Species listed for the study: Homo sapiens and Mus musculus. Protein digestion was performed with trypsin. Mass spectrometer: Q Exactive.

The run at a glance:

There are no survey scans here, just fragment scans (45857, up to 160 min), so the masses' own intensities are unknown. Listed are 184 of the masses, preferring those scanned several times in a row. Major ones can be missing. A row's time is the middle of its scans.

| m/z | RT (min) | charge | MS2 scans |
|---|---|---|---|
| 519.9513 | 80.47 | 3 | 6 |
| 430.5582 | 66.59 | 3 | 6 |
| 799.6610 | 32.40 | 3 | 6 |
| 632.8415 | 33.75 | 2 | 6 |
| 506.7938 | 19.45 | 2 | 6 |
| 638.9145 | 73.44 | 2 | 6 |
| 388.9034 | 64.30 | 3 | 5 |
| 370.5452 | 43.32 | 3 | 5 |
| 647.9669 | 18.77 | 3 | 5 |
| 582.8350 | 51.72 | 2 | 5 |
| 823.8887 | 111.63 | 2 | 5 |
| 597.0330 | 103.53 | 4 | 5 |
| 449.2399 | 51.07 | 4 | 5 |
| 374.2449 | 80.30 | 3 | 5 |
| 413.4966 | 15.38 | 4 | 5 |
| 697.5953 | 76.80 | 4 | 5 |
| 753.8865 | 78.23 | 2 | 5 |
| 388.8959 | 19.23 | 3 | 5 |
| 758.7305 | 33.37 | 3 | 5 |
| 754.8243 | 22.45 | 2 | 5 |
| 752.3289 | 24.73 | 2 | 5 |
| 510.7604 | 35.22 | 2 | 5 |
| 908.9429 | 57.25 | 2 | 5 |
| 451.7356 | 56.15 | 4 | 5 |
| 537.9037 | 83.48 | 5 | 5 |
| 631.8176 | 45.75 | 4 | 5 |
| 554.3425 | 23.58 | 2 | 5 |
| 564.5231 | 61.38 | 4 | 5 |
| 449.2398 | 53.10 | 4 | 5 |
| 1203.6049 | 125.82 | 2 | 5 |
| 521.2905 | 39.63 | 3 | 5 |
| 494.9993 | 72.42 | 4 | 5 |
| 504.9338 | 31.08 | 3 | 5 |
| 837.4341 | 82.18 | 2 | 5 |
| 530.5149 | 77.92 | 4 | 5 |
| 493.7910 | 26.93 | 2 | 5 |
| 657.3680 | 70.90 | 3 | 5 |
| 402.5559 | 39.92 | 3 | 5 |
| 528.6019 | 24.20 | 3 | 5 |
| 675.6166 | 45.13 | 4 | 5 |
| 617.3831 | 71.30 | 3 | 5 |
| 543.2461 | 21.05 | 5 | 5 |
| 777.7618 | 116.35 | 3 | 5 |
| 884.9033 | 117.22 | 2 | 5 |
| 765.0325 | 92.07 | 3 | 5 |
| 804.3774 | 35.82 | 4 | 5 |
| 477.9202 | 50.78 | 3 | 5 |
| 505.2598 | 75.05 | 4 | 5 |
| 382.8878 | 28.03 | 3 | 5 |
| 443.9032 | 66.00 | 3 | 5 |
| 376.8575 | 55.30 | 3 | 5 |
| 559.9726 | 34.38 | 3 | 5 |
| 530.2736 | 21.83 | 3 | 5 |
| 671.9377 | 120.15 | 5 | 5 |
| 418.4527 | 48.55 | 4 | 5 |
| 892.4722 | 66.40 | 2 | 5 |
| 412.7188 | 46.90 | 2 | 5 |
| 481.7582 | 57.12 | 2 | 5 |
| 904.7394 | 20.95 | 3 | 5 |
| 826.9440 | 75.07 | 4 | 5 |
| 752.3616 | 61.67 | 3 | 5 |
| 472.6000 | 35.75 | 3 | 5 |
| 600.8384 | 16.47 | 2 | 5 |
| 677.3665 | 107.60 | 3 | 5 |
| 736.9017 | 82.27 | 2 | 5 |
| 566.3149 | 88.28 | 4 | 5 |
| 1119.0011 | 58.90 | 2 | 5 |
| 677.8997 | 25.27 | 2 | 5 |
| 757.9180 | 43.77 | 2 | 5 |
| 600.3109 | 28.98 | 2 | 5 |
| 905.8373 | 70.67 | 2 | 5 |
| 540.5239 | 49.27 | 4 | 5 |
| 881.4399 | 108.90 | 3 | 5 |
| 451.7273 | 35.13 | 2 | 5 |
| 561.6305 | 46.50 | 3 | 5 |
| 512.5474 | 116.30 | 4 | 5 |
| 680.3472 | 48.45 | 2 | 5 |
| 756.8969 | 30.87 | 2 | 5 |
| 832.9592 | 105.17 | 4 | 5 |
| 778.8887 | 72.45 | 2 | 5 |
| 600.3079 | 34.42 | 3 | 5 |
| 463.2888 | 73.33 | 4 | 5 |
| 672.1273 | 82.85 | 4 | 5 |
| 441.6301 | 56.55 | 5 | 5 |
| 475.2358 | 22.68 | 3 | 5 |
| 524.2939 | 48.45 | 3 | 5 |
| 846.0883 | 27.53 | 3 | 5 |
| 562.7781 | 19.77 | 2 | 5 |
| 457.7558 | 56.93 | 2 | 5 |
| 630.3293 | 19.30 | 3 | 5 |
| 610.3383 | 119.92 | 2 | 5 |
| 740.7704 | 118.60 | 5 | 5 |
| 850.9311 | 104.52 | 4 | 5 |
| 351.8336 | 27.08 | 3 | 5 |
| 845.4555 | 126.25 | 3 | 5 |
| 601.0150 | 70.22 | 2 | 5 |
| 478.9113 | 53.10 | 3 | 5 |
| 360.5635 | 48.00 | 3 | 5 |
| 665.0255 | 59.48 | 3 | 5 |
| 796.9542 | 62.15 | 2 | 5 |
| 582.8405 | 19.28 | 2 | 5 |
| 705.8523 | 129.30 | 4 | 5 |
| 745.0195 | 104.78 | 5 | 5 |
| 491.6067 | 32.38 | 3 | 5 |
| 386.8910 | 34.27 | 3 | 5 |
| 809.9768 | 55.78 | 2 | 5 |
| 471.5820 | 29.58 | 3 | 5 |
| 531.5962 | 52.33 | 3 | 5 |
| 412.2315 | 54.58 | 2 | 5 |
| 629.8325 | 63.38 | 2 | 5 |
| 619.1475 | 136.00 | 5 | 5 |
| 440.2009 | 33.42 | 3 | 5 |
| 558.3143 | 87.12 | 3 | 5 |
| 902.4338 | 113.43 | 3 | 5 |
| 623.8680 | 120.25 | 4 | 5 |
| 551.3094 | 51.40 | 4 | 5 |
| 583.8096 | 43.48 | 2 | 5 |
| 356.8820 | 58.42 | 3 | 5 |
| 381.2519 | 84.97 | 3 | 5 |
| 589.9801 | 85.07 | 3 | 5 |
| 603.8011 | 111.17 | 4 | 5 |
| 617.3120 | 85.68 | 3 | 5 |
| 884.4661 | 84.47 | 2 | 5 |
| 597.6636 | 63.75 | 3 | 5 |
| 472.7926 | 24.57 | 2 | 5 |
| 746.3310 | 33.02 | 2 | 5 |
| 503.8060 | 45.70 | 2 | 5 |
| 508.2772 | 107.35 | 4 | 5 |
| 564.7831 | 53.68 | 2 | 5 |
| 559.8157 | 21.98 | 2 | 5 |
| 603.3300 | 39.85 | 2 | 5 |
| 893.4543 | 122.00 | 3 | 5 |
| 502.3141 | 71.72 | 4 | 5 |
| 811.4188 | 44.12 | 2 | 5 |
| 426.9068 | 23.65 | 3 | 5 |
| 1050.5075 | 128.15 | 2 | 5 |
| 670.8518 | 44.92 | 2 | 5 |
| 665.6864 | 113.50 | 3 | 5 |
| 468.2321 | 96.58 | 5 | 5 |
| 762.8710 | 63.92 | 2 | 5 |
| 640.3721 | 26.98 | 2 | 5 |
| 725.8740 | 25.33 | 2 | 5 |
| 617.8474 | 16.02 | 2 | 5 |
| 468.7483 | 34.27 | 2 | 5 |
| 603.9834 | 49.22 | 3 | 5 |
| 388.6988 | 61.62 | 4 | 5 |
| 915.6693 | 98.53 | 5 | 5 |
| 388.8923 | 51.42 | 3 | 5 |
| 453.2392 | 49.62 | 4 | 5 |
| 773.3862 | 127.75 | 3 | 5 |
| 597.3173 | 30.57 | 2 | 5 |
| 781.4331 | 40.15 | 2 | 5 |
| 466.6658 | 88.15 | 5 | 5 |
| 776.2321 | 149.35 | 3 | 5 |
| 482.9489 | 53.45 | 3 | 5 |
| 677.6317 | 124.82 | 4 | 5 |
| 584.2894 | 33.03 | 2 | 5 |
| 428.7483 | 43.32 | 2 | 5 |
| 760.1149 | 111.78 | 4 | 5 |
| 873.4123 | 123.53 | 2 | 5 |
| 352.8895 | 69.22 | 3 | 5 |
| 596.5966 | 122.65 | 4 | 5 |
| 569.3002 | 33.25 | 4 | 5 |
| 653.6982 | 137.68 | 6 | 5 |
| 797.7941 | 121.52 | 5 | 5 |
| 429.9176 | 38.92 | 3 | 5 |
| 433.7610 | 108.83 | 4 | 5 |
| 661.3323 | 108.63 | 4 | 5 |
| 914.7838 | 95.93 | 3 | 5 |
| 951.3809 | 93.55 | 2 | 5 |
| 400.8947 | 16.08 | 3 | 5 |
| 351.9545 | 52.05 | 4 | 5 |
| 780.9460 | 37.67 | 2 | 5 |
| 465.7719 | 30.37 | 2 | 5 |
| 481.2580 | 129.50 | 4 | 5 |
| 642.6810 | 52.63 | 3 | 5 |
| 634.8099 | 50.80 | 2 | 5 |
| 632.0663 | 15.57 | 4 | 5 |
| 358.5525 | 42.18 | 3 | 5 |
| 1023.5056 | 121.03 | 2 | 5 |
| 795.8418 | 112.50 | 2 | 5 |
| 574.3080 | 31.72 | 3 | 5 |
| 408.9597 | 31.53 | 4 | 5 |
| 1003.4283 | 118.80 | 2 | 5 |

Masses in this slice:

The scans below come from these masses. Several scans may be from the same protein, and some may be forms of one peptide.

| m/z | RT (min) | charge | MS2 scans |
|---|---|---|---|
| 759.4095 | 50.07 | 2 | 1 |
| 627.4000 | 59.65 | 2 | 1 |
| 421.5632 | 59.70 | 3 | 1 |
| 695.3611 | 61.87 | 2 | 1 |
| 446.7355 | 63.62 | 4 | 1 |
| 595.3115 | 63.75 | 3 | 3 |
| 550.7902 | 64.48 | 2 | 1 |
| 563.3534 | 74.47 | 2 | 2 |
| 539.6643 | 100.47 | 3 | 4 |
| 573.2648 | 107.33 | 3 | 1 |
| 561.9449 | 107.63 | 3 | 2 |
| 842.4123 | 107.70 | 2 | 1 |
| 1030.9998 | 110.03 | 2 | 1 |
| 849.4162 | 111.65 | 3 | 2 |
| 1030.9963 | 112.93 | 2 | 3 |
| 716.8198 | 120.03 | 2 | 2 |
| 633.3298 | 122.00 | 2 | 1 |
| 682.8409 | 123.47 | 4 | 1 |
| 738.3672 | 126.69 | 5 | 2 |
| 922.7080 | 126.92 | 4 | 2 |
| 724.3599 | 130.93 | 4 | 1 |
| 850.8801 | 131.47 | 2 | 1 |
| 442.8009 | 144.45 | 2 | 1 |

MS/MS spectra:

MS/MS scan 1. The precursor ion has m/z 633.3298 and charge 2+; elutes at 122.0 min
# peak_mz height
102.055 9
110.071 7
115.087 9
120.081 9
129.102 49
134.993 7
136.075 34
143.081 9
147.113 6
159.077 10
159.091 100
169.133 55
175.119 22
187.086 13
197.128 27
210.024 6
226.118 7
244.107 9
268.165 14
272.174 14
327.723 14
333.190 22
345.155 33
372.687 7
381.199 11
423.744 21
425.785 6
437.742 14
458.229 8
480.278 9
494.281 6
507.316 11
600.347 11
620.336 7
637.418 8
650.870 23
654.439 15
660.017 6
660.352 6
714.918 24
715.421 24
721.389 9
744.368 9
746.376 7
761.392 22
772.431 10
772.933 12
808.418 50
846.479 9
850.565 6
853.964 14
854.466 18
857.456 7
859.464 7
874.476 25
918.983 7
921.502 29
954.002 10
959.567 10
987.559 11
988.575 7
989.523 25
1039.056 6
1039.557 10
Peak assignments: 159.091 -> immonium W, 808.418 -> y7, 129.102 -> y1-H2O, 345.155 -> b3, 921.502 -> y8, 333.190 -> y2, 159.077 -> b2, 721.389 -> y6, 620.336 -> y5, 147.113 -> y1
Peptide call: TGWISTSSIWK
ID confidence: confident
From: Isoleucine--tRNA ligase, mitochondrial (IARS2, Q9NSE4)

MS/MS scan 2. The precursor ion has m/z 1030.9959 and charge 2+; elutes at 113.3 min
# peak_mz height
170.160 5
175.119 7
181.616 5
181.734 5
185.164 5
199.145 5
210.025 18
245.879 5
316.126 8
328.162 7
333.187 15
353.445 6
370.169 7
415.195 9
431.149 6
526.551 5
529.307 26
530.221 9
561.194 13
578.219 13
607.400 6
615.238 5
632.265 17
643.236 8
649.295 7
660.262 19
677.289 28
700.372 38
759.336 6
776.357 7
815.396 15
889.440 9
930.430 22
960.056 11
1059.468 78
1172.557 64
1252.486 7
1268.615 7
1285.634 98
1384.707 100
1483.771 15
Peak assignments: 1384.707 -> y13, 1285.634 -> y12, 1059.468 -> y10, 1172.557 -> y11, 700.372 -> y7, 677.289 -> b6, 529.307 -> y5, 930.430 -> y9, 660.262 -> b6-NH3, 815.396 -> y8, 333.187 -> y3, 1483.771 -> y14, 578.219 -> b5, 561.194 -> b5-NH3, 415.195 -> SNNV internal, 889.440 -> b8, 316.126 -> SNN internal, 776.357 -> b7, 175.119 -> y1, 649.295 -> a6, 328.162 -> NNV internal, 1268.615 -> y12-NH3, 759.336 -> b7-NH3, 431.149 -> DSNN internal, 199.145 -> VV internal
Peptide call: FDSNNVVLIEDN(deam)GNPVGTR
ID confidence: confident
From: Large ribosomal subunit protein uL14m (MRPL14, Q6P1L8)

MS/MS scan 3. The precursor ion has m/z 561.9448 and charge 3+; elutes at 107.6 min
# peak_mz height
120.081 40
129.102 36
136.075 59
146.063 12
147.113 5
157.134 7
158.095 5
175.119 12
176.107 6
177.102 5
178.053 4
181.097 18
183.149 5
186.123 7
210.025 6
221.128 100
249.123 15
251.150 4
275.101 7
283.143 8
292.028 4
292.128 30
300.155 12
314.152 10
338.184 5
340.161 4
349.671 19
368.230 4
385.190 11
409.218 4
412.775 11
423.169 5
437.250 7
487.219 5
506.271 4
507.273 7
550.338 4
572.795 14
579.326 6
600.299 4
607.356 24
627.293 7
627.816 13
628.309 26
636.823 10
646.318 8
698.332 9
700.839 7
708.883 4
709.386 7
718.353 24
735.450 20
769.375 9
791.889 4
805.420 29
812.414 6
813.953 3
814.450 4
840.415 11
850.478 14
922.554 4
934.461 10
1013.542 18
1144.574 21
Peak assignments: 221.128 -> a2, 136.075 -> immonium Y, 120.081 -> immonium F, 292.128 -> YQ internal, 628.309 -> y10-NH3++, 718.353 -> y11++, 607.356 -> y5, 1144.574 -> y9, 735.450 -> y6, 1013.542 -> y8, 249.123 -> b2, 572.795 -> y9++, 850.478 -> y7, 627.816 -> y10-H2O++, 175.119 -> y1, 636.823 -> y10++, 437.250 -> y3, 186.123 -> KG internal, 507.273 -> y8++, 423.169 -> YQM internal, 158.095 -> y1-NH3, 338.184 -> y2, 550.338 -> y4, 791.889 -> y12++, 368.230 -> y6++
Peptide call: TFYQMYDKGLVYR
ID confidence: confident
From: Isoleucine--tRNA ligase, mitochondrial (IARS2, Q9NSE4)
Likely interfering peptide: RHEGFAAALGDGKEPEGIFSR (4+), giving 409.218 -> y3, 579.326 -> y5, 698.332 -> b6, 769.375 -> b7, 805.420 -> y7, 840.415 -> b8, 934.461 -> y8

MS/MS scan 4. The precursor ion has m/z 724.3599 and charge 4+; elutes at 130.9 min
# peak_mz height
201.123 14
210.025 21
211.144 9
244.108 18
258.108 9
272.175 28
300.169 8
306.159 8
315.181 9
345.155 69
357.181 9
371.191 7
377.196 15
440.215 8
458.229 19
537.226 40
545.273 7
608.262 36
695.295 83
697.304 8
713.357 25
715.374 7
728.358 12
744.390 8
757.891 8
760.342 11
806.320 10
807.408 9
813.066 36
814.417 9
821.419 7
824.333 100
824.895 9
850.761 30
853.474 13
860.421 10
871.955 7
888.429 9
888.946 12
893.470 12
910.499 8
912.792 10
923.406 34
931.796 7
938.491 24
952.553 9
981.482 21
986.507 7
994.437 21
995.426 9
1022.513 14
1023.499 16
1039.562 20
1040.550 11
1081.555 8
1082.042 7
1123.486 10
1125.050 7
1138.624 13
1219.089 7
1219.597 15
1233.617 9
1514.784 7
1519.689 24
Peak assignments: 824.333 -> y7, 695.295 -> y6, 345.155 -> b3, 537.226 -> y4, 813.066 -> y22+++, 608.262 -> y5, 923.406 -> y8, 850.761 -> y23+++, 272.175 -> WI-CO internal, 1519.689 -> y14, 994.437 -> y9, 981.482 -> y17++, 244.108 -> GW internal, 377.196 -> y3, 1219.597 -> y22++ isotope, 201.123 -> IS internal, 760.342 -> y14++, 806.320 -> y7-H2O, 1123.486 -> y10, 912.792 -> y24+++, 888.429 -> y16++, 315.181 -> WK internal, 300.169 -> WI internal, 306.159 -> y2, 1081.555 -> y19++, 1219.089 -> y22++, 931.796 -> y25+++, 1125.050 -> y20++, 986.507 -> b18++, 545.273 -> b5
Peptide call: TGWISTSSIWKKPGLEEAVESAC(cam)AMR
ID confidence: confident
From: Isoleucine--tRNA ligase, mitochondrial (IARS2, Q9NSE4)

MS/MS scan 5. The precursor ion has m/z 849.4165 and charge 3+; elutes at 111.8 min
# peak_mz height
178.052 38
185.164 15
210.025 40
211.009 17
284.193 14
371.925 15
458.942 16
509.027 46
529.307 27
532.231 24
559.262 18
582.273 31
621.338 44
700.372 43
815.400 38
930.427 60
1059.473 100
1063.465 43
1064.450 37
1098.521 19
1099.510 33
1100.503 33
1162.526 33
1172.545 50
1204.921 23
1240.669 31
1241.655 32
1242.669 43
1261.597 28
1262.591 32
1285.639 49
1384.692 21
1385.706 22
Compared with scan 2, this peptide measures about 485.25 Da heavier. Recurring here: scan 2's y5, y7, y8, y9, y10, y11, y12 and y13. Shifted by that mass: that scan's b5 to 1063.465 (b9 here), b6 to 1162.526 (b10 here), b7 to 1261.597 (b11 here).
Peak assignments: 1059.473 -> y10, 930.427 -> y9, 1172.545 -> y11, 1285.639 -> y12, 700.372 -> y7, 1063.465 -> b9, 815.400 -> y8, 1162.526 -> b10, 1262.591 -> b11 isotope, 1261.597 -> b11, 529.307 -> y5, 532.231 -> b9++, 1385.706 -> y13 isotope, 1384.692 -> y13, 1098.521 -> b20-H2O++
Peptide call: MTPRFDSNNVVLIEDN(deam)GNPVGTR
ID confidence: fairly confident
From: Large ribosomal subunit protein uL14m (MRPL14, Q6P1L8)

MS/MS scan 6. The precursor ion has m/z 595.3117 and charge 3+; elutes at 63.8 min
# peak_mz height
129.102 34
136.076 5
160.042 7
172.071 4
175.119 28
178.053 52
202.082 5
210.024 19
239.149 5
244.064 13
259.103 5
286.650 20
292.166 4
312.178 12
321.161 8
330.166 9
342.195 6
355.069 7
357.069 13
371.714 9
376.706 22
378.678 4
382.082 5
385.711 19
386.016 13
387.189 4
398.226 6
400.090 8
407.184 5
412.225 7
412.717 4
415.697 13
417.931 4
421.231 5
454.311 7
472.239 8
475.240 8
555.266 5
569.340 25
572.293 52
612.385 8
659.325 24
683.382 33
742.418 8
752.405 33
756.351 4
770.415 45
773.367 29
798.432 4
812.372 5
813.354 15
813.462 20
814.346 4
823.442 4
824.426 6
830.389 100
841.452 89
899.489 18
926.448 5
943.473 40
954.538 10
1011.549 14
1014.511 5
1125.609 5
Peak assignments: 830.389 -> y7, 841.452 -> b8, 572.293 -> y4, 770.415 -> b7, 943.473 -> y8, 683.382 -> b6, 752.405 -> b7-H2O, 773.367 -> y6, 175.119 -> y1, 569.340 -> b5, 659.325 -> y5, 376.706 -> b7-H2O++, 813.462 -> a8, 286.650 -> y4++, 385.711 -> b7++, 1011.549 -> b10, 415.697 -> y7++, 312.178 -> y2, 954.538 -> b9, 330.166 -> y5++, 742.418 -> a7, 321.161 -> y5-H2O++, 475.240 -> y3, 472.239 -> y8++, 412.225 -> b8-H2O++, 454.311 -> b4, 824.426 -> b8-NH3, 342.195 -> b6++, 136.076 -> immonium Y, 1014.511 -> y9, 202.082 -> NS internal, 812.372 -> y7-H2O, 555.266 -> y4-NH3, 421.231 -> b8++, 259.103 -> GNS internal, 926.448 -> y8-NH3, 407.184 -> y7-NH3++, 1125.609 -> b11, 239.149 -> b2-NH3, 378.678 -> y6-NH3++, 172.071 -> GN internal, 823.442 -> b8-H2O, 412.717 -> b8-NH3++, 387.189 -> y6++
Peptide call: VRVVDNSALGNSPYHR
ID confidence: confident
From: Large ribosomal subunit protein uL14m (MRPL14, Q6P1L8)

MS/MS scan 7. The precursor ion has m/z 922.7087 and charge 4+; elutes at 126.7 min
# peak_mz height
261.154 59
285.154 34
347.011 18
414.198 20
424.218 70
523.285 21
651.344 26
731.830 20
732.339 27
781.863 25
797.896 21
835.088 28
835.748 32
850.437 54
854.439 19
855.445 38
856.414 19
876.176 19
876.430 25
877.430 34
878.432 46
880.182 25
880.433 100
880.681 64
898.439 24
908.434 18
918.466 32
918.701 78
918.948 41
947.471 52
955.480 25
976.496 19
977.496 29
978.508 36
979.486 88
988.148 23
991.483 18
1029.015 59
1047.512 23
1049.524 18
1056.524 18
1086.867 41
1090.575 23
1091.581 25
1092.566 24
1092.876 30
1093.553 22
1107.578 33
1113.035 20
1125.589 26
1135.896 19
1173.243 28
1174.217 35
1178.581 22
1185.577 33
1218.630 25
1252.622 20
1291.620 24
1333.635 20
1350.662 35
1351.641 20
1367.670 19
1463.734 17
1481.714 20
Peak assignments: 880.433 -> y30++++ isotope, 979.486 -> y9, 424.218 -> y4, 880.681 -> y30++++ 2nd isotope, 261.154 -> y3, 1029.015 -> y17++, 850.437 -> y8, 947.471 -> y16++, 1350.662 -> y12, 285.154 -> b3, 1185.577 -> b11, 1107.578 -> y10, 835.088 -> y21+++, 1173.243 -> y30+++, 651.344 -> y6, 880.182 -> y30++++, 955.480 -> b9, 1047.512 -> b18++, 1178.581 -> y20++, 797.896 -> y14++, 523.285 -> y5, 1113.035 -> b19++, 414.198 -> b4, 1333.635 -> y12-NH3, 854.439 -> y15++, 856.414 -> b8, 1056.524 -> b10, 1049.524 -> y27+++, 1463.734 -> y13
Peptide call: AVNEQGKEVTEFGNKYWLMLNEKEAQQVYGGK
ID confidence: confident
From: Prostaglandin E synthase 2 (PTGES2, Q9H7Z7)

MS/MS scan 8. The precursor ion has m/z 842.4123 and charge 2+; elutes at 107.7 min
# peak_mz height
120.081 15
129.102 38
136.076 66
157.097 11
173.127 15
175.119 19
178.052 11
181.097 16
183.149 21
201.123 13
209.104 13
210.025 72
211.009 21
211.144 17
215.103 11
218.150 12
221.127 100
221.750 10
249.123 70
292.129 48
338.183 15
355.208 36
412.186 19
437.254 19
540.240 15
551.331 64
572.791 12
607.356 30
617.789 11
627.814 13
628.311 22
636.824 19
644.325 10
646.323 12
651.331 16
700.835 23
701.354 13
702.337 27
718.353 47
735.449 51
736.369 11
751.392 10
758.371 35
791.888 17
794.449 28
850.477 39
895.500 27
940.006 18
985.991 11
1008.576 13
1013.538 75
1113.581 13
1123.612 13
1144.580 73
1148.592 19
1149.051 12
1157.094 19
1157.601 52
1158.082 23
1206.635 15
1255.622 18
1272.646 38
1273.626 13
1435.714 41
The same neutral mass as scan 3, in a different charge state and at about the same time. Recurring here: scan 3's y6, y7, y8, y9, y9++, y10++, y11++ and y12++.
Peak assignments: 221.127 -> a2, 1013.538 -> y8, 1144.580 -> y9, 249.123 -> b2, 136.076 -> immonium Y, 735.449 -> y6, 292.129 -> YQ internal, 718.353 -> y11++, 1435.714 -> y11, 850.477 -> y7, 1272.646 -> y10, 607.356 -> y5, 628.311 -> y10-NH3++, 636.824 -> y10++, 412.186 -> b3, 437.254 -> y3, 175.119 -> y1, 1255.622 -> y10-NH3, 791.888 -> y12++, 338.183 -> y2, 540.240 -> b4, 120.081 -> immonium F, 627.814 -> y10-H2O++, 572.791 -> y9++
Peptide call: TFYQMYDKGLVYR
ID confidence: confident
From: Isoleucine--tRNA ligase, mitochondrial (IARS2, Q9NSE4)

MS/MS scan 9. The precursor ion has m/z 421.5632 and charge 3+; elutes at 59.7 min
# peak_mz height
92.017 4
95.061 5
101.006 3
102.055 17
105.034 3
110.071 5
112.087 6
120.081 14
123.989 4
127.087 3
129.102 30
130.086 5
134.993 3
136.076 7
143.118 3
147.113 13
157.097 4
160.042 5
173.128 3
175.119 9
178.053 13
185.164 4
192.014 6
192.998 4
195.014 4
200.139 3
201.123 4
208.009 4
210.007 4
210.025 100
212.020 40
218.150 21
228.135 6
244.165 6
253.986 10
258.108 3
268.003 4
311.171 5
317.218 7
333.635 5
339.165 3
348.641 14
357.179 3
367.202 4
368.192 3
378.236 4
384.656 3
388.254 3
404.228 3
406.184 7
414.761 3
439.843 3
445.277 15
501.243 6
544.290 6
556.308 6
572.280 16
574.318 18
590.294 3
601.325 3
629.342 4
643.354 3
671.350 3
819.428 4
Peak assignments: 129.102 -> y1-H2O, 218.150 -> y2, 574.318 -> y6, 102.055 -> a1, 572.280 -> b6-H2O, 445.277 -> y5, 120.081 -> immonium F, 147.113 -> y1, 317.218 -> y3, 228.135 -> GAV internal, 556.308 -> y6-H2O, 501.243 -> b5-H2O, 130.086 -> y1-NH3, 201.123 -> y2-NH3, 671.350 -> b7-H2O, 590.294 -> b6, 404.228 -> KFGA internal, 258.108 -> EGA internal, 357.179 -> GAVE internal, 200.139 -> y2-H2O, 388.254 -> y4
Peptide call: EGKFGAVEGAVAK
ID confidence: confident
From: Prostaglandin E synthase 2 (PTGES2, Q9H7Z7)

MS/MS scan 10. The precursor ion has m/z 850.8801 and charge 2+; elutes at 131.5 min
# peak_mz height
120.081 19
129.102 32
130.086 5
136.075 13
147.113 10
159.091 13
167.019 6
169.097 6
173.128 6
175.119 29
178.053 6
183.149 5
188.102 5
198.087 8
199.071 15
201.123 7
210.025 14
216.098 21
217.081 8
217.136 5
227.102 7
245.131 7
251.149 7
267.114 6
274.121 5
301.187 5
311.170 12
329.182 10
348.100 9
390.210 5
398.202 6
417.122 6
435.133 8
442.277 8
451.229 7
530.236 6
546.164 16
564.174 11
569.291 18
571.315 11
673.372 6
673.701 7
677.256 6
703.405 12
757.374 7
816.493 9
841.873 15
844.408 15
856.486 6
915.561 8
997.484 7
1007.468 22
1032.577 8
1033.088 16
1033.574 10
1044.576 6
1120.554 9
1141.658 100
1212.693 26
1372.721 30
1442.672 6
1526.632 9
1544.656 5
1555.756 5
Peak assignments: 175.119 -> y1, 1007.468 -> y7-NH3, 120.081 -> immonium F, 569.291 -> y8++, 546.164 -> b5-H2O, 841.873 -> precursor-H2O++, 844.408 -> y6-NH3, 159.091 -> immonium W, 136.075 -> immonium Y, 564.174 -> b5, 1526.632 -> b12, 1120.554 -> y8-NH3, 348.100 -> b3, 435.133 -> b4, 757.374 -> y5-NH3, 417.122 -> b4-H2O, 677.256 -> b6
Peptide call: C(pyrocam)GFSELYSWQRER
ID confidence: tentative
From: Isoleucine--tRNA ligase, mitochondrial (IARS2, Q9NSE4), if the peptide is right

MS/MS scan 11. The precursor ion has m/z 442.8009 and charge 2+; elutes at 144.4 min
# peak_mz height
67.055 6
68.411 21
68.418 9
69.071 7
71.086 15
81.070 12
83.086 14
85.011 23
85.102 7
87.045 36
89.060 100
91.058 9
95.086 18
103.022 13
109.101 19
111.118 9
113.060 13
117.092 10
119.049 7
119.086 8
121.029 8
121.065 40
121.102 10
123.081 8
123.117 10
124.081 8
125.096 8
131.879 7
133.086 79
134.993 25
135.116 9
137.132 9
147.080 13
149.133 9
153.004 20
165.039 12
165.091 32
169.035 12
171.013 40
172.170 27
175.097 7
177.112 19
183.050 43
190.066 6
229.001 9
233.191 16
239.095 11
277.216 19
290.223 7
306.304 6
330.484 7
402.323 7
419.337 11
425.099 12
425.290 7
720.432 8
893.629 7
Peak assignments: 425.290 -> b4
Peptide call: KPAKSILK
ID confidence: tentative
From: Regulation of nuclear pre-mRNA domain-containing protein 2 (RPRD2, Q5VT52), if the peptide is right

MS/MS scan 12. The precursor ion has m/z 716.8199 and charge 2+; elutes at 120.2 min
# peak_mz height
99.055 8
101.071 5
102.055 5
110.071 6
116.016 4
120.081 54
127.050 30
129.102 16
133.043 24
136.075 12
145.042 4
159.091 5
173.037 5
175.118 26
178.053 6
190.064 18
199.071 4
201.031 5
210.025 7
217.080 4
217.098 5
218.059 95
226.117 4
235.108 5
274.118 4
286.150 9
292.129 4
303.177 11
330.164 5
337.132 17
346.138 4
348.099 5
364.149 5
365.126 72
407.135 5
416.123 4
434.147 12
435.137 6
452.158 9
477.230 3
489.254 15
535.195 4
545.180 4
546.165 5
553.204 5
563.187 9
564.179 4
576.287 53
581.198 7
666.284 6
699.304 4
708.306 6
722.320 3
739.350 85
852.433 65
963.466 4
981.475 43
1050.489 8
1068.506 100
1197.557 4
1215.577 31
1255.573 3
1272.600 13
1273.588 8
Peak assignments: 1068.506 -> y8, 218.059 -> b2, 739.350 -> y5, 365.126 -> b3, 852.433 -> y6, 120.081 -> immonium F, 576.287 -> y4, 981.475 -> y7, 1215.577 -> y9, 175.118 -> y1, 133.043 -> a1, 190.064 -> a2, 337.132 -> a3, 489.254 -> y3, 1272.600 -> y10, 136.075 -> immonium Y, 434.147 -> b4-H2O, 303.177 -> y2, 452.158 -> b4, 286.150 -> y2-NH3, 563.187 -> b5-H2O, 1050.489 -> y8-H2O, 581.198 -> b5, 708.306 -> precursor-NH3++, 364.149 -> FSE internal, 101.071 -> immonium Q, 159.091 -> immonium W, 330.164 -> SEL internal, 553.204 -> a5, 235.108 -> FS internal, 217.098 -> FS-H2O internal, 102.055 -> immonium E, 1197.557 -> y9-H2O, 217.080 -> SE internal, 346.138 -> FSE-H2O internal, 199.071 -> SE-H2O internal, 292.129 -> GFS internal, 274.118 -> SW internal, 963.466 -> y7-H2O, 722.320 -> y5-NH3, 1255.573 -> y10-NH3, 477.230 -> FSEL internal
Peptide call: C(cam)GFSELYSWQR
ID confidence: confident
From: Isoleucine--tRNA ligase, mitochondrial (IARS2, Q9NSE4)

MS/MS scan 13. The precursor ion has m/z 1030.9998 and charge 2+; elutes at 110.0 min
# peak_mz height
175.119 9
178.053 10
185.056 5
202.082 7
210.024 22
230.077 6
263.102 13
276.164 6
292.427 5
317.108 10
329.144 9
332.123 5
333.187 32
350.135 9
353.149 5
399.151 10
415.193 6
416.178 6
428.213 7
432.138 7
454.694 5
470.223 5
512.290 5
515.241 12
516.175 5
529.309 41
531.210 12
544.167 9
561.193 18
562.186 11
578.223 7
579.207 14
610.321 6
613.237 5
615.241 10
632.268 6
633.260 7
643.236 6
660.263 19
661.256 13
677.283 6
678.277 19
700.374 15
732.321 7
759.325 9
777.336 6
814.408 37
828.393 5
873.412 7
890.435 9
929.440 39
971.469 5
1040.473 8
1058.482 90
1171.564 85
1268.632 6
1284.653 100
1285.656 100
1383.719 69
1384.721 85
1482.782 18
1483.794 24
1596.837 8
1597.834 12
Same precursor as scan 2, but 3 min earlier. A modification may sit on another residue here, which would move the fragments between the two sites. Shared peaks include scan 2's y1, y3, y5 and y7.
Peak assignments: 1285.656 -> y12 isotope, 1284.653 -> y12, 1058.482 -> y10, 1171.564 -> y11, 1384.721 -> y13 isotope, 1383.719 -> y13, 529.309 -> y5, 929.440 -> y9, 814.408 -> y8, 333.187 -> y3, 1483.794 -> y14 isotope, 678.277 -> b6, 660.263 -> b6-H2O, 1482.782 -> y14, 561.193 -> b5-H2O, 700.374 -> y7, 579.207 -> b5, 263.102 -> b2, 661.256 -> b6-NH3, 1597.834 -> y15 isotope, 562.186 -> b5-NH3, 317.108 -> SN(deam)N internal, 329.144 -> N(deam)NV internal, 350.135 -> b3, 759.325 -> b7-H2O, 175.119 -> y1, 890.435 -> b8, 1040.473 -> y10-H2O, 1596.837 -> y15, 202.082 -> N(deam)N-CO internal, 432.138 -> DSN(deam)N internal, 428.213 -> N(deam)NVV internal, 276.164 -> y2, 416.178 -> SN(deam)NV internal, 777.336 -> b7, 230.077 -> N(deam)N internal, 332.123 -> b3-H2O, 512.290 -> y5-NH3
Peptide call: FDSN(deam)NVVLIEDNGNPVGTR
ID confidence: tentative
Other contenders: FDSNN(deam)VVLIEDNGNPVGTR [tentative]
Localization is not certain.
From: Large ribosomal subunit protein uL14m (MRPL14, Q6P1L8)

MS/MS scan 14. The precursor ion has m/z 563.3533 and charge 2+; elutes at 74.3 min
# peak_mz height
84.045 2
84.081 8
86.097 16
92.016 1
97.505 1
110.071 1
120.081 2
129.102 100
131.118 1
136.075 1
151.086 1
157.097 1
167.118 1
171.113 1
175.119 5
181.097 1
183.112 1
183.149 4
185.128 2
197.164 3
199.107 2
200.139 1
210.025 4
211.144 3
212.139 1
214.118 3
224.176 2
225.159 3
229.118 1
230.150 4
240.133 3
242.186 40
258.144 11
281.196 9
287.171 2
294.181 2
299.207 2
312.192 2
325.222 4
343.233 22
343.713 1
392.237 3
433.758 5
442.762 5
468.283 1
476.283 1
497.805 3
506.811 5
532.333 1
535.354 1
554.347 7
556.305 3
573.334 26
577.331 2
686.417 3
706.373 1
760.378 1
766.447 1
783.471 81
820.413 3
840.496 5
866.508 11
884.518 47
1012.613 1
Peak assignments: 783.471 -> y7, 884.518 -> y8, 242.186 -> b2, 573.334 -> y5, 343.233 -> b3, 86.097 -> immonium L/I, 866.508 -> y8-H2O, 84.081 -> immonium K-NH3, 554.347 -> precursor-H2O++, 442.762 -> y8++, 433.758 -> y8-H2O++, 175.119 -> y1, 506.811 -> y9++, 325.222 -> b3-H2O, 230.150 -> KT internal, 183.149 -> PI-CO internal, 686.417 -> y6, 211.144 -> PI internal, 556.305 -> y5-NH3, 225.159 -> b2-NH3, 392.237 -> y7++, 497.805 -> y9-H2O++, 312.192 -> TPI internal, 199.107 -> TP internal, 224.176 -> b2-H2O, 294.181 -> TPI-H2O internal, 287.171 -> y5++, 171.113 -> TP-CO internal, 343.713 -> y6++, 535.354 -> b5-H2O, 476.283 -> y4, 766.447 -> y7-NH3, 1012.613 -> y9, 181.097 -> TP-H2O internal, 212.139 -> KT-H2O internal
Peptide call: IKTPIPTSLR
ID confidence: confident
From: Large ribosomal subunit protein uL14m (MRPL14, Q6P1L8)

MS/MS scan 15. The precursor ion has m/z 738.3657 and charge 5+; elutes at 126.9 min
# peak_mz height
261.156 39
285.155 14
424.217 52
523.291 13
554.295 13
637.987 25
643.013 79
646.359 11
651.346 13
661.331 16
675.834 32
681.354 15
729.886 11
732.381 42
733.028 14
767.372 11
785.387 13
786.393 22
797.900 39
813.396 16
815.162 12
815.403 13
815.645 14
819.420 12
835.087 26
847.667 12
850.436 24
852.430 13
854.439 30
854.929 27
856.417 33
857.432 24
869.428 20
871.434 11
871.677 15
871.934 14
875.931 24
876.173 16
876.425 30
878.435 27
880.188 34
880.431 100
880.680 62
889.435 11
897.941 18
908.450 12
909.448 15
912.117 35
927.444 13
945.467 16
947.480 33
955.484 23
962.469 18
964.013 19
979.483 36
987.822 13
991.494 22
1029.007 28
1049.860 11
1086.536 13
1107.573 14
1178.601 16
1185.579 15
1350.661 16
Same neutral mass as scan 7, in a different charge state and at about the same time. Recurring here: that scan's y10, y12, y14++, y15++, y16++, y17++, y20++ and y21+++.
Peak assignments: 424.217 -> y4, 732.381 -> y13++, 797.900 -> y14++, 261.156 -> y3, 979.483 -> y9, 856.417 -> b8, 947.480 -> y16++, 675.834 -> y12++, 854.439 -> y15++, 1029.007 -> y17++, 835.087 -> y21+++, 850.436 -> y8, 955.484 -> b9, 897.941 -> b16++, 962.469 -> y9-NH3, 1178.601 -> y20++, 1350.661 -> y12, 1185.579 -> b11, 1107.573 -> y10, 285.155 -> b3, 651.346 -> y6, 523.291 -> y5, 554.295 -> y10++, 987.822 -> y25+++, 889.435 -> b16-NH3++
Peptide call: AVNEQGKEVTEFGNKYWLMLNEKEAQQVYGGK
ID confidence: confident
From: Prostaglandin E synthase 2 (PTGES2, Q9H7Z7)

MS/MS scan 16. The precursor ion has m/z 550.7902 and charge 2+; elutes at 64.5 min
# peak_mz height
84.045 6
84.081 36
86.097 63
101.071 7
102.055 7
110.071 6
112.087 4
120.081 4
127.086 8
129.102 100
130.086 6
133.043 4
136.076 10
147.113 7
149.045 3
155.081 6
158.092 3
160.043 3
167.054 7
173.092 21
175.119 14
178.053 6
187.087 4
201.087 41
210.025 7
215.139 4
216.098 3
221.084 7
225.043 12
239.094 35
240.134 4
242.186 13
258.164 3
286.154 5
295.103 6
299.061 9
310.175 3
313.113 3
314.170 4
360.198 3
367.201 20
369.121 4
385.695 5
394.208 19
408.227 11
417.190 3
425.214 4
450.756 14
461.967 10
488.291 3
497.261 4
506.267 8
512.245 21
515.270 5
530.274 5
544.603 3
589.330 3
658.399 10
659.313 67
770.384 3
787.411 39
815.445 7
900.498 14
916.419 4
Peak assignments: 659.313 -> y5, 86.097 -> immonium L/I, 201.087 -> b2, 787.411 -> y6, 84.081 -> immonium K-NH3, 512.245 -> y4, 173.092 -> a2, 394.208 -> y6++, 175.119 -> y1, 900.498 -> y7, 242.186 -> IK internal, 136.076 -> immonium Y, 506.267 -> y8-H2O++, 102.055 -> immonium E, 84.045 -> immonium E-H2O, 385.695 -> y6-NH3++, 515.270 -> y8++, 425.214 -> y3, 120.081 -> immonium F, 112.087 -> immonium R-NH3, 314.170 -> b3, 770.384 -> y6-NH3, 158.092 -> y1-NH3, 589.330 -> b5
Peptide call: AEIKFSSYR
ID confidence: confident
From: Prostaglandin E synthase 2 (PTGES2, Q9H7Z7)

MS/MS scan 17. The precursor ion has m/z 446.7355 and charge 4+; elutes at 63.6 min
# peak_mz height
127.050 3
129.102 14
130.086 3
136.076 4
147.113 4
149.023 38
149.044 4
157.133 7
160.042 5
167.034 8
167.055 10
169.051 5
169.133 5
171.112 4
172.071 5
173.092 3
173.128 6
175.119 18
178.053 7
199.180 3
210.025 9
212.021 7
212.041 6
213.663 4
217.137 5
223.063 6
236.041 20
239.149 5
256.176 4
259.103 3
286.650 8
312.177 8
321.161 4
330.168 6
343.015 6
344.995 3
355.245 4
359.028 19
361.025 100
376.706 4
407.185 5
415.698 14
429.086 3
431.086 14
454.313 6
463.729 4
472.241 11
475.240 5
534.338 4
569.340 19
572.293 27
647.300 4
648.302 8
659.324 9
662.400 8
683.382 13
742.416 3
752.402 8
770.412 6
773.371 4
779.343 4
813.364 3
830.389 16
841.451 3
The same neutral mass as scan 6, in a different charge state and at about the same time. The peaks in common include that scan's y4, y4++, y5, y5++, y6, y7, y7++ and y8++.
Peak assignments: 572.293 -> y4, 569.340 -> b5, 175.119 -> y1, 830.389 -> y7, 415.698 -> y7++, 683.382 -> b6, 472.241 -> y8++, 659.324 -> y5, 752.402 -> b7-H2O, 286.650 -> y4++, 312.177 -> y2, 770.412 -> b7, 330.168 -> y5++, 454.313 -> b4, 475.240 -> y3, 407.185 -> y7-NH3++, 239.149 -> b2-NH3, 256.176 -> b2, 773.371 -> y6, 376.706 -> b7-H2O++, 136.076 -> immonium Y, 463.729 -> y8-NH3++, 321.161 -> y5-H2O++, 355.245 -> b3, 259.103 -> GNS internal, 742.416 -> a7, 841.451 -> b8, 813.364 -> y7-NH3
Peptide call: VRVVDNSALGNSPYHR
ID confidence: confident
From: Large ribosomal subunit protein uL14m (MRPL14, Q6P1L8)

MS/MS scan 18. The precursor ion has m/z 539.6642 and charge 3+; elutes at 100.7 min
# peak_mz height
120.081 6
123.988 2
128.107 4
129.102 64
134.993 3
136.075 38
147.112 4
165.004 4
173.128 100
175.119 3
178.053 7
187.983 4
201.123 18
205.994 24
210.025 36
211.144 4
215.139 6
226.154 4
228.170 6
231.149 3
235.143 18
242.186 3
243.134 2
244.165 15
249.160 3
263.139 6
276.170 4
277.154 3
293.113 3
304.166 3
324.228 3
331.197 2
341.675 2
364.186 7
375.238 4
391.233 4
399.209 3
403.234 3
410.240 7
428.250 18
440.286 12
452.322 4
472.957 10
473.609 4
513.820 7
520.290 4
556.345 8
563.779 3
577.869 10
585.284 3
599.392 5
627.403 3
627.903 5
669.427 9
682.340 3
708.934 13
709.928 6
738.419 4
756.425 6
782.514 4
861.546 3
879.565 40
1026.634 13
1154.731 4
Peak assignments: 173.128 -> a2, 129.102 -> y1-H2O, 879.565 -> y8, 136.075 -> immonium Y, 428.250 -> y4, 201.123 -> b2, 235.143 -> YV-CO internal, 244.165 -> y2, 708.934 -> y12++, 1026.634 -> y9, 440.286 -> y8++, 472.957 -> y12+++, 577.869 -> y10++, 669.427 -> y6, 556.345 -> y5, 364.186 -> b3, 513.820 -> y9++, 410.240 -> y4-H2O, 120.081 -> immonium F, 263.139 -> YV internal, 228.170 -> VK internal, 627.903 -> y11++ isotope, 391.233 -> YVK internal, 276.170 -> KF internal, 1154.731 -> y10, 375.238 -> VKF internal, 147.112 -> y1, 226.154 -> y2-H2O, 738.419 -> b6, 211.144 -> PL internal, 452.322 -> PLLK internal, 782.514 -> y7, 324.228 -> PLL internal, 627.403 -> y11++, 249.160 -> IY-CO internal, 242.186 -> LK internal, 277.154 -> IY internal, 331.197 -> y3
Peptide call: SIYVKFPLLKPSPK
ID confidence: confident
From: Isoleucine--tRNA ligase, mitochondrial (IARS2, Q9NSE4)

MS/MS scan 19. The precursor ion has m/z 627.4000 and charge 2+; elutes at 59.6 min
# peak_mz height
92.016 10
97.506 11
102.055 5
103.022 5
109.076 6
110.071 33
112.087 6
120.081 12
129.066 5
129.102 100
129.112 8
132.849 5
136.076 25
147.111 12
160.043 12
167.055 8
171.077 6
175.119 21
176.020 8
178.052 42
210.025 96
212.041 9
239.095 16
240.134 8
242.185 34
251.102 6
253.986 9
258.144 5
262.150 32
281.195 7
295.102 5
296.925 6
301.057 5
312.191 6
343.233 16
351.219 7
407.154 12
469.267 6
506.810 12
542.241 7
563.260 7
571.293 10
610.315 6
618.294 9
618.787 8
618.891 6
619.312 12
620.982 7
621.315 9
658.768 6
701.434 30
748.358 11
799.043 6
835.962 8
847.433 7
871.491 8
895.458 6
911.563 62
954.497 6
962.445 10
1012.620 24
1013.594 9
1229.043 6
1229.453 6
Against scan 14, the neutral mass is about 128.09 Da heavier. The peaks in common include that scan's b2 and b3. Shifted by that mass, divided by the ion's charge: scan 14's y5 to 701.434 (y6 here), y5++ to 351.219 (y6++ here), y7 to 911.563 (y8 here), y8 to 1012.620 (y9 here), y8++ to 506.810 (y9++ here).
Peak assignments: 129.102 -> y1-H2O, 911.563 -> y8, 242.185 -> b2, 701.434 -> y6, 1012.620 -> y9, 343.233 -> b3, 147.111 -> y1, 506.810 -> y9++, 129.112 -> immonium R, 351.219 -> y6++, 618.891 -> precursor-NH3++, 312.191 -> TPI internal, 112.087 -> immonium R-NH3
Peptide call: IKTPIPTSLRK
ID confidence: tentative
From: Large ribosomal subunit protein uL14m (MRPL14, Q6P1L8), if the peptide is right

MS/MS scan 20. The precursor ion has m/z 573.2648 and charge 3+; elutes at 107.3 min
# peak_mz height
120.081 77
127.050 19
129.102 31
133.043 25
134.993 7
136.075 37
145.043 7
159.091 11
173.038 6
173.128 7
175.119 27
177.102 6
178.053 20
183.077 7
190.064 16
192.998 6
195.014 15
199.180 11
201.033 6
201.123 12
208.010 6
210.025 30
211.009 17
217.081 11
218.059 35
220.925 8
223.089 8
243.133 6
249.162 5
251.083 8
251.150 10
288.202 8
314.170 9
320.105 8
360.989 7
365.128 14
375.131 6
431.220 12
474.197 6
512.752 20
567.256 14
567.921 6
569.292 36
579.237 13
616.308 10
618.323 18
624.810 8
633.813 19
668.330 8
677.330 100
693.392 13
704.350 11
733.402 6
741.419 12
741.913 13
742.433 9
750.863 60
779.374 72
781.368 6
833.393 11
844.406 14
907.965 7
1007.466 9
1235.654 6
Against scan 12, the neutral mass is about 285.15 Da heavier. Shared peaks include that scan's b2, b3 and y1.
Peak assignments: 677.330 -> y10++, 120.081 -> immonium F, 779.374 -> y12++, 750.863 -> y11++, 136.075 -> immonium Y, 569.292 -> y8++, 218.059 -> b2, 175.119 -> y1, 133.043 -> a1, 512.752 -> y7++, 633.813 -> y9++, 190.064 -> a2, 844.406 -> y6-NH3, 567.256 -> precursor-H2O+++, 365.128 -> b3, 431.220 -> y6++, 217.081 -> SE internal, 159.091 -> immonium W, 1007.466 -> y7-NH3, 668.330 -> y10-H2O++, 624.810 -> y9-H2O++, 243.133 -> EL internal
Peptide call: C(cam)GFSELYSWQRER
ID confidence: confident
From: Isoleucine--tRNA ligase, mitochondrial (IARS2, Q9NSE4)

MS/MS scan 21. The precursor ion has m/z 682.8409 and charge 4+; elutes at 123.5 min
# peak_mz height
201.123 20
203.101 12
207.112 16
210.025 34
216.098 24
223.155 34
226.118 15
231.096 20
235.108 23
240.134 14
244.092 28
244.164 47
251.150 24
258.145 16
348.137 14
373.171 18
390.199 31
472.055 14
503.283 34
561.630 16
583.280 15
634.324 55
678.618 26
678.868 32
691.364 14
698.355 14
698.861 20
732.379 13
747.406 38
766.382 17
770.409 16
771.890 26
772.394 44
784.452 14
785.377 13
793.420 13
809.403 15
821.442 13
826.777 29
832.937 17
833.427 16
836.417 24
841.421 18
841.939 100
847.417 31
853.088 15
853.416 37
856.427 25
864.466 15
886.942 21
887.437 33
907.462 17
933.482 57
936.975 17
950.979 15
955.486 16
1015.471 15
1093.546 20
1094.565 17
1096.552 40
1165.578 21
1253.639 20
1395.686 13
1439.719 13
Peak assignments: 933.482 -> y7, 634.324 -> y5, 772.394 -> y12++ isotope, 1096.552 -> y8, 747.406 -> y6, 853.416 -> y21+++ isotope, 503.283 -> y4, 887.437 -> y14++ isotope, 390.199 -> y3, 771.890 -> y12++, 856.427 -> b8, 836.417 -> y13++, 886.942 -> y14++, 1093.546 -> y18++, 698.861 -> y11++ isotope, 373.171 -> y3-NH3, 955.486 -> b9, 258.145 -> y2-H2O, 853.088 -> y21+++, 698.355 -> y11++, 1395.686 -> y11
Peptide call: AVNEQGKEVTEFGNKYWLMLNEK as its M+1 isotope
ID confidence: confident
From: Prostaglandin E synthase 2 (PTGES2, Q9H7Z7)

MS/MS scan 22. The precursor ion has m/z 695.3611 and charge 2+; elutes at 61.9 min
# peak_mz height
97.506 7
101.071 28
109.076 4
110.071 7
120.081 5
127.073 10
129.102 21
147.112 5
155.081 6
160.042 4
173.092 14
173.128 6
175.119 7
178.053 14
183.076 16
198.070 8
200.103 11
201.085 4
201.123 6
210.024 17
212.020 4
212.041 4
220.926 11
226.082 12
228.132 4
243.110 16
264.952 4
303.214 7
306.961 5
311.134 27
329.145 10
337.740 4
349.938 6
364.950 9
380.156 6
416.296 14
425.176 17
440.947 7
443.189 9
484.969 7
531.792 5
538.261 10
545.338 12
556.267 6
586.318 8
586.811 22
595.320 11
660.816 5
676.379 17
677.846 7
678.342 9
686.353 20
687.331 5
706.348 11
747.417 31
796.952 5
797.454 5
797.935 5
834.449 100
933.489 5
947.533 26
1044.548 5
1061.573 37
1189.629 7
Peak assignments: 834.449 -> y7, 1061.573 -> y9, 747.417 -> y6, 101.071 -> immonium Q, 311.134 -> b3-H2O, 947.533 -> y8, 586.811 -> y10-NH3++, 129.102 -> y1-H2O, 686.353 -> precursor-H2O++, 425.176 -> b4-H2O, 676.379 -> y5, 183.076 -> b2-H2O, 243.110 -> QN internal, 416.296 -> y3, 173.092 -> a2, 545.338 -> y4, 200.103 -> AQ internal, 595.320 -> y10++, 329.145 -> b3, 538.261 -> b5-H2O, 443.189 -> b4, 586.318 -> y10-H2O++, 303.214 -> y2, 1189.629 -> y10, 556.267 -> b5, 173.128 -> LS-CO internal, 201.123 -> LS internal, 147.112 -> y1, 1044.548 -> y9-NH3, 201.085 -> b2, 228.132 -> NL internal
Peptide call: EAQNLSAMEIRK
ID confidence: confident
From: Isoleucine--tRNA ligase, mitochondrial (IARS2, Q9NSE4)

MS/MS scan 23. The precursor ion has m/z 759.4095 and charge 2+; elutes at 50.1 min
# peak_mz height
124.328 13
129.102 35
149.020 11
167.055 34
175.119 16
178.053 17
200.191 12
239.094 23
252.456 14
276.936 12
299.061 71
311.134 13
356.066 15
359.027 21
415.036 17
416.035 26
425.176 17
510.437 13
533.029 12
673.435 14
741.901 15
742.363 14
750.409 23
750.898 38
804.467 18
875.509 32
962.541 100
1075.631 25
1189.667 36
Compared with scan 22, the neutral mass is about 128.10 Da heavier. Shifted by that mass: scan 22's y4 to 673.435 (y5 here), y5 to 804.467 (y6 here), y6 to 875.509 (y7 here), y7 to 962.541 (y8 here), y8 to 1075.631 (y9 here).
Peak assignments: 962.541 -> y8, 750.898 -> precursor-NH3++, 1189.667 -> y10, 129.102 -> y1-H2O, 875.509 -> y7, 1075.631 -> y9, 750.409 -> precursor-H2O++, 804.467 -> y6, 425.176 -> b4-H2O, 673.435 -> y5, 311.134 -> b3-H2O
Peptide call: EAQNLSAMEIRKK
ID confidence: confident
From: Isoleucine--tRNA ligase, mitochondrial (IARS2, Q9NSE4)

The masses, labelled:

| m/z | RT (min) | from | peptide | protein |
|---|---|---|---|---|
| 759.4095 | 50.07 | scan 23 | EAQNLSAMEIRKK | IARS2 |
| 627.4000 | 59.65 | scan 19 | IKTPIPTSLRK (uncertain) | MRPL14, if the peptide is right |
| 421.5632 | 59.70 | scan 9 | EGKFGAVEGAVAK | PTGES2 |
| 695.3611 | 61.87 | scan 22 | EAQNLSAMEIRK | IARS2 |
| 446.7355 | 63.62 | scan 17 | VRVVDNSALGNSPYHR | MRPL14 |
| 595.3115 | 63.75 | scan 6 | VRVVDNSALGNSPYHR | MRPL14 |
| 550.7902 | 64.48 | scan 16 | AEIKFSSYR | PTGES2 |
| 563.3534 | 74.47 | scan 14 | IKTPIPTSLR | MRPL14 |
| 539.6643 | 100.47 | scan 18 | SIYVKFPLLKPSPK | IARS2 |
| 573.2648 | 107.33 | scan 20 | C(cam)GFSELYSWQRER | IARS2 |
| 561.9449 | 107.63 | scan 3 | TFYQMYDKGLVYR | IARS2 |
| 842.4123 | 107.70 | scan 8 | TFYQMYDKGLVYR | IARS2 |
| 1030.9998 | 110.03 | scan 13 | FDSN(deam)NVVLIEDNGNPVGTR (site uncertain) | MRPL14 |
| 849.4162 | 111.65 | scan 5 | MTPRFDSNNVVLIEDN(deam)GNPVGTR | MRPL14 |
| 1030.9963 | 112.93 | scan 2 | FDSNNVVLIEDN(deam)GNPVGTR | MRPL14 |
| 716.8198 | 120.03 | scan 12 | C(cam)GFSELYSWQR | IARS2 |
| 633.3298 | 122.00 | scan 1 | TGWISTSSIWK | IARS2 |
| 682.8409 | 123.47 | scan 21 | AVNEQGKEVTEFGNKYWLMLNEK as its M+1 isotope | PTGES2 |
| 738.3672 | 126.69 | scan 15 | AVNEQGKEVTEFGNKYWLMLNEKEAQQVYGGK | PTGES2 |
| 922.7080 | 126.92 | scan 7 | AVNEQGKEVTEFGNKYWLMLNEKEAQQVYGGK | PTGES2 |
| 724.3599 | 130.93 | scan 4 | TGWISTSSIWKKPGLEEAVESAC(cam)AMR | IARS2 |
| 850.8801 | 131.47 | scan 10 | C(pyrocam)GFSELYSWQRER (only a guess) | IARS2, if the peptide is right |
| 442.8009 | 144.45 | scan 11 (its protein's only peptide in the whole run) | KPAKSILK (uncertain) | RPRD2, if the peptide is right (rests on one peptide) |

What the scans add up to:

- Scans 1, 3, 4, 8, 12, 18, 20, 22 and 23: 8 peptides of Isoleucine--tRNA ligase, mitochondrial (IARS2, Q9NSE4). These scans cover residues 91-103, 171-183, 226-238, 268-281 and 861-886 of its 1012 residues. Scan 10 may belong here too.
- Scans 2, 5, 6, 13, 14 and 17: 4 peptides of Large ribosomal subunit protein uL14m (MRPL14, Q6P1L8). These scans cover residues 38-53 and 96-128 of its 145 residues. Scan 19 may belong here too.
- Scans 7, 9, 15, 16 and 21: 4 peptides of Prostaglandin E synthase 2 (PTGES2, Q9H7Z7). These scans cover residues 138-146, 194-225 and 267-279 of its 377 residues.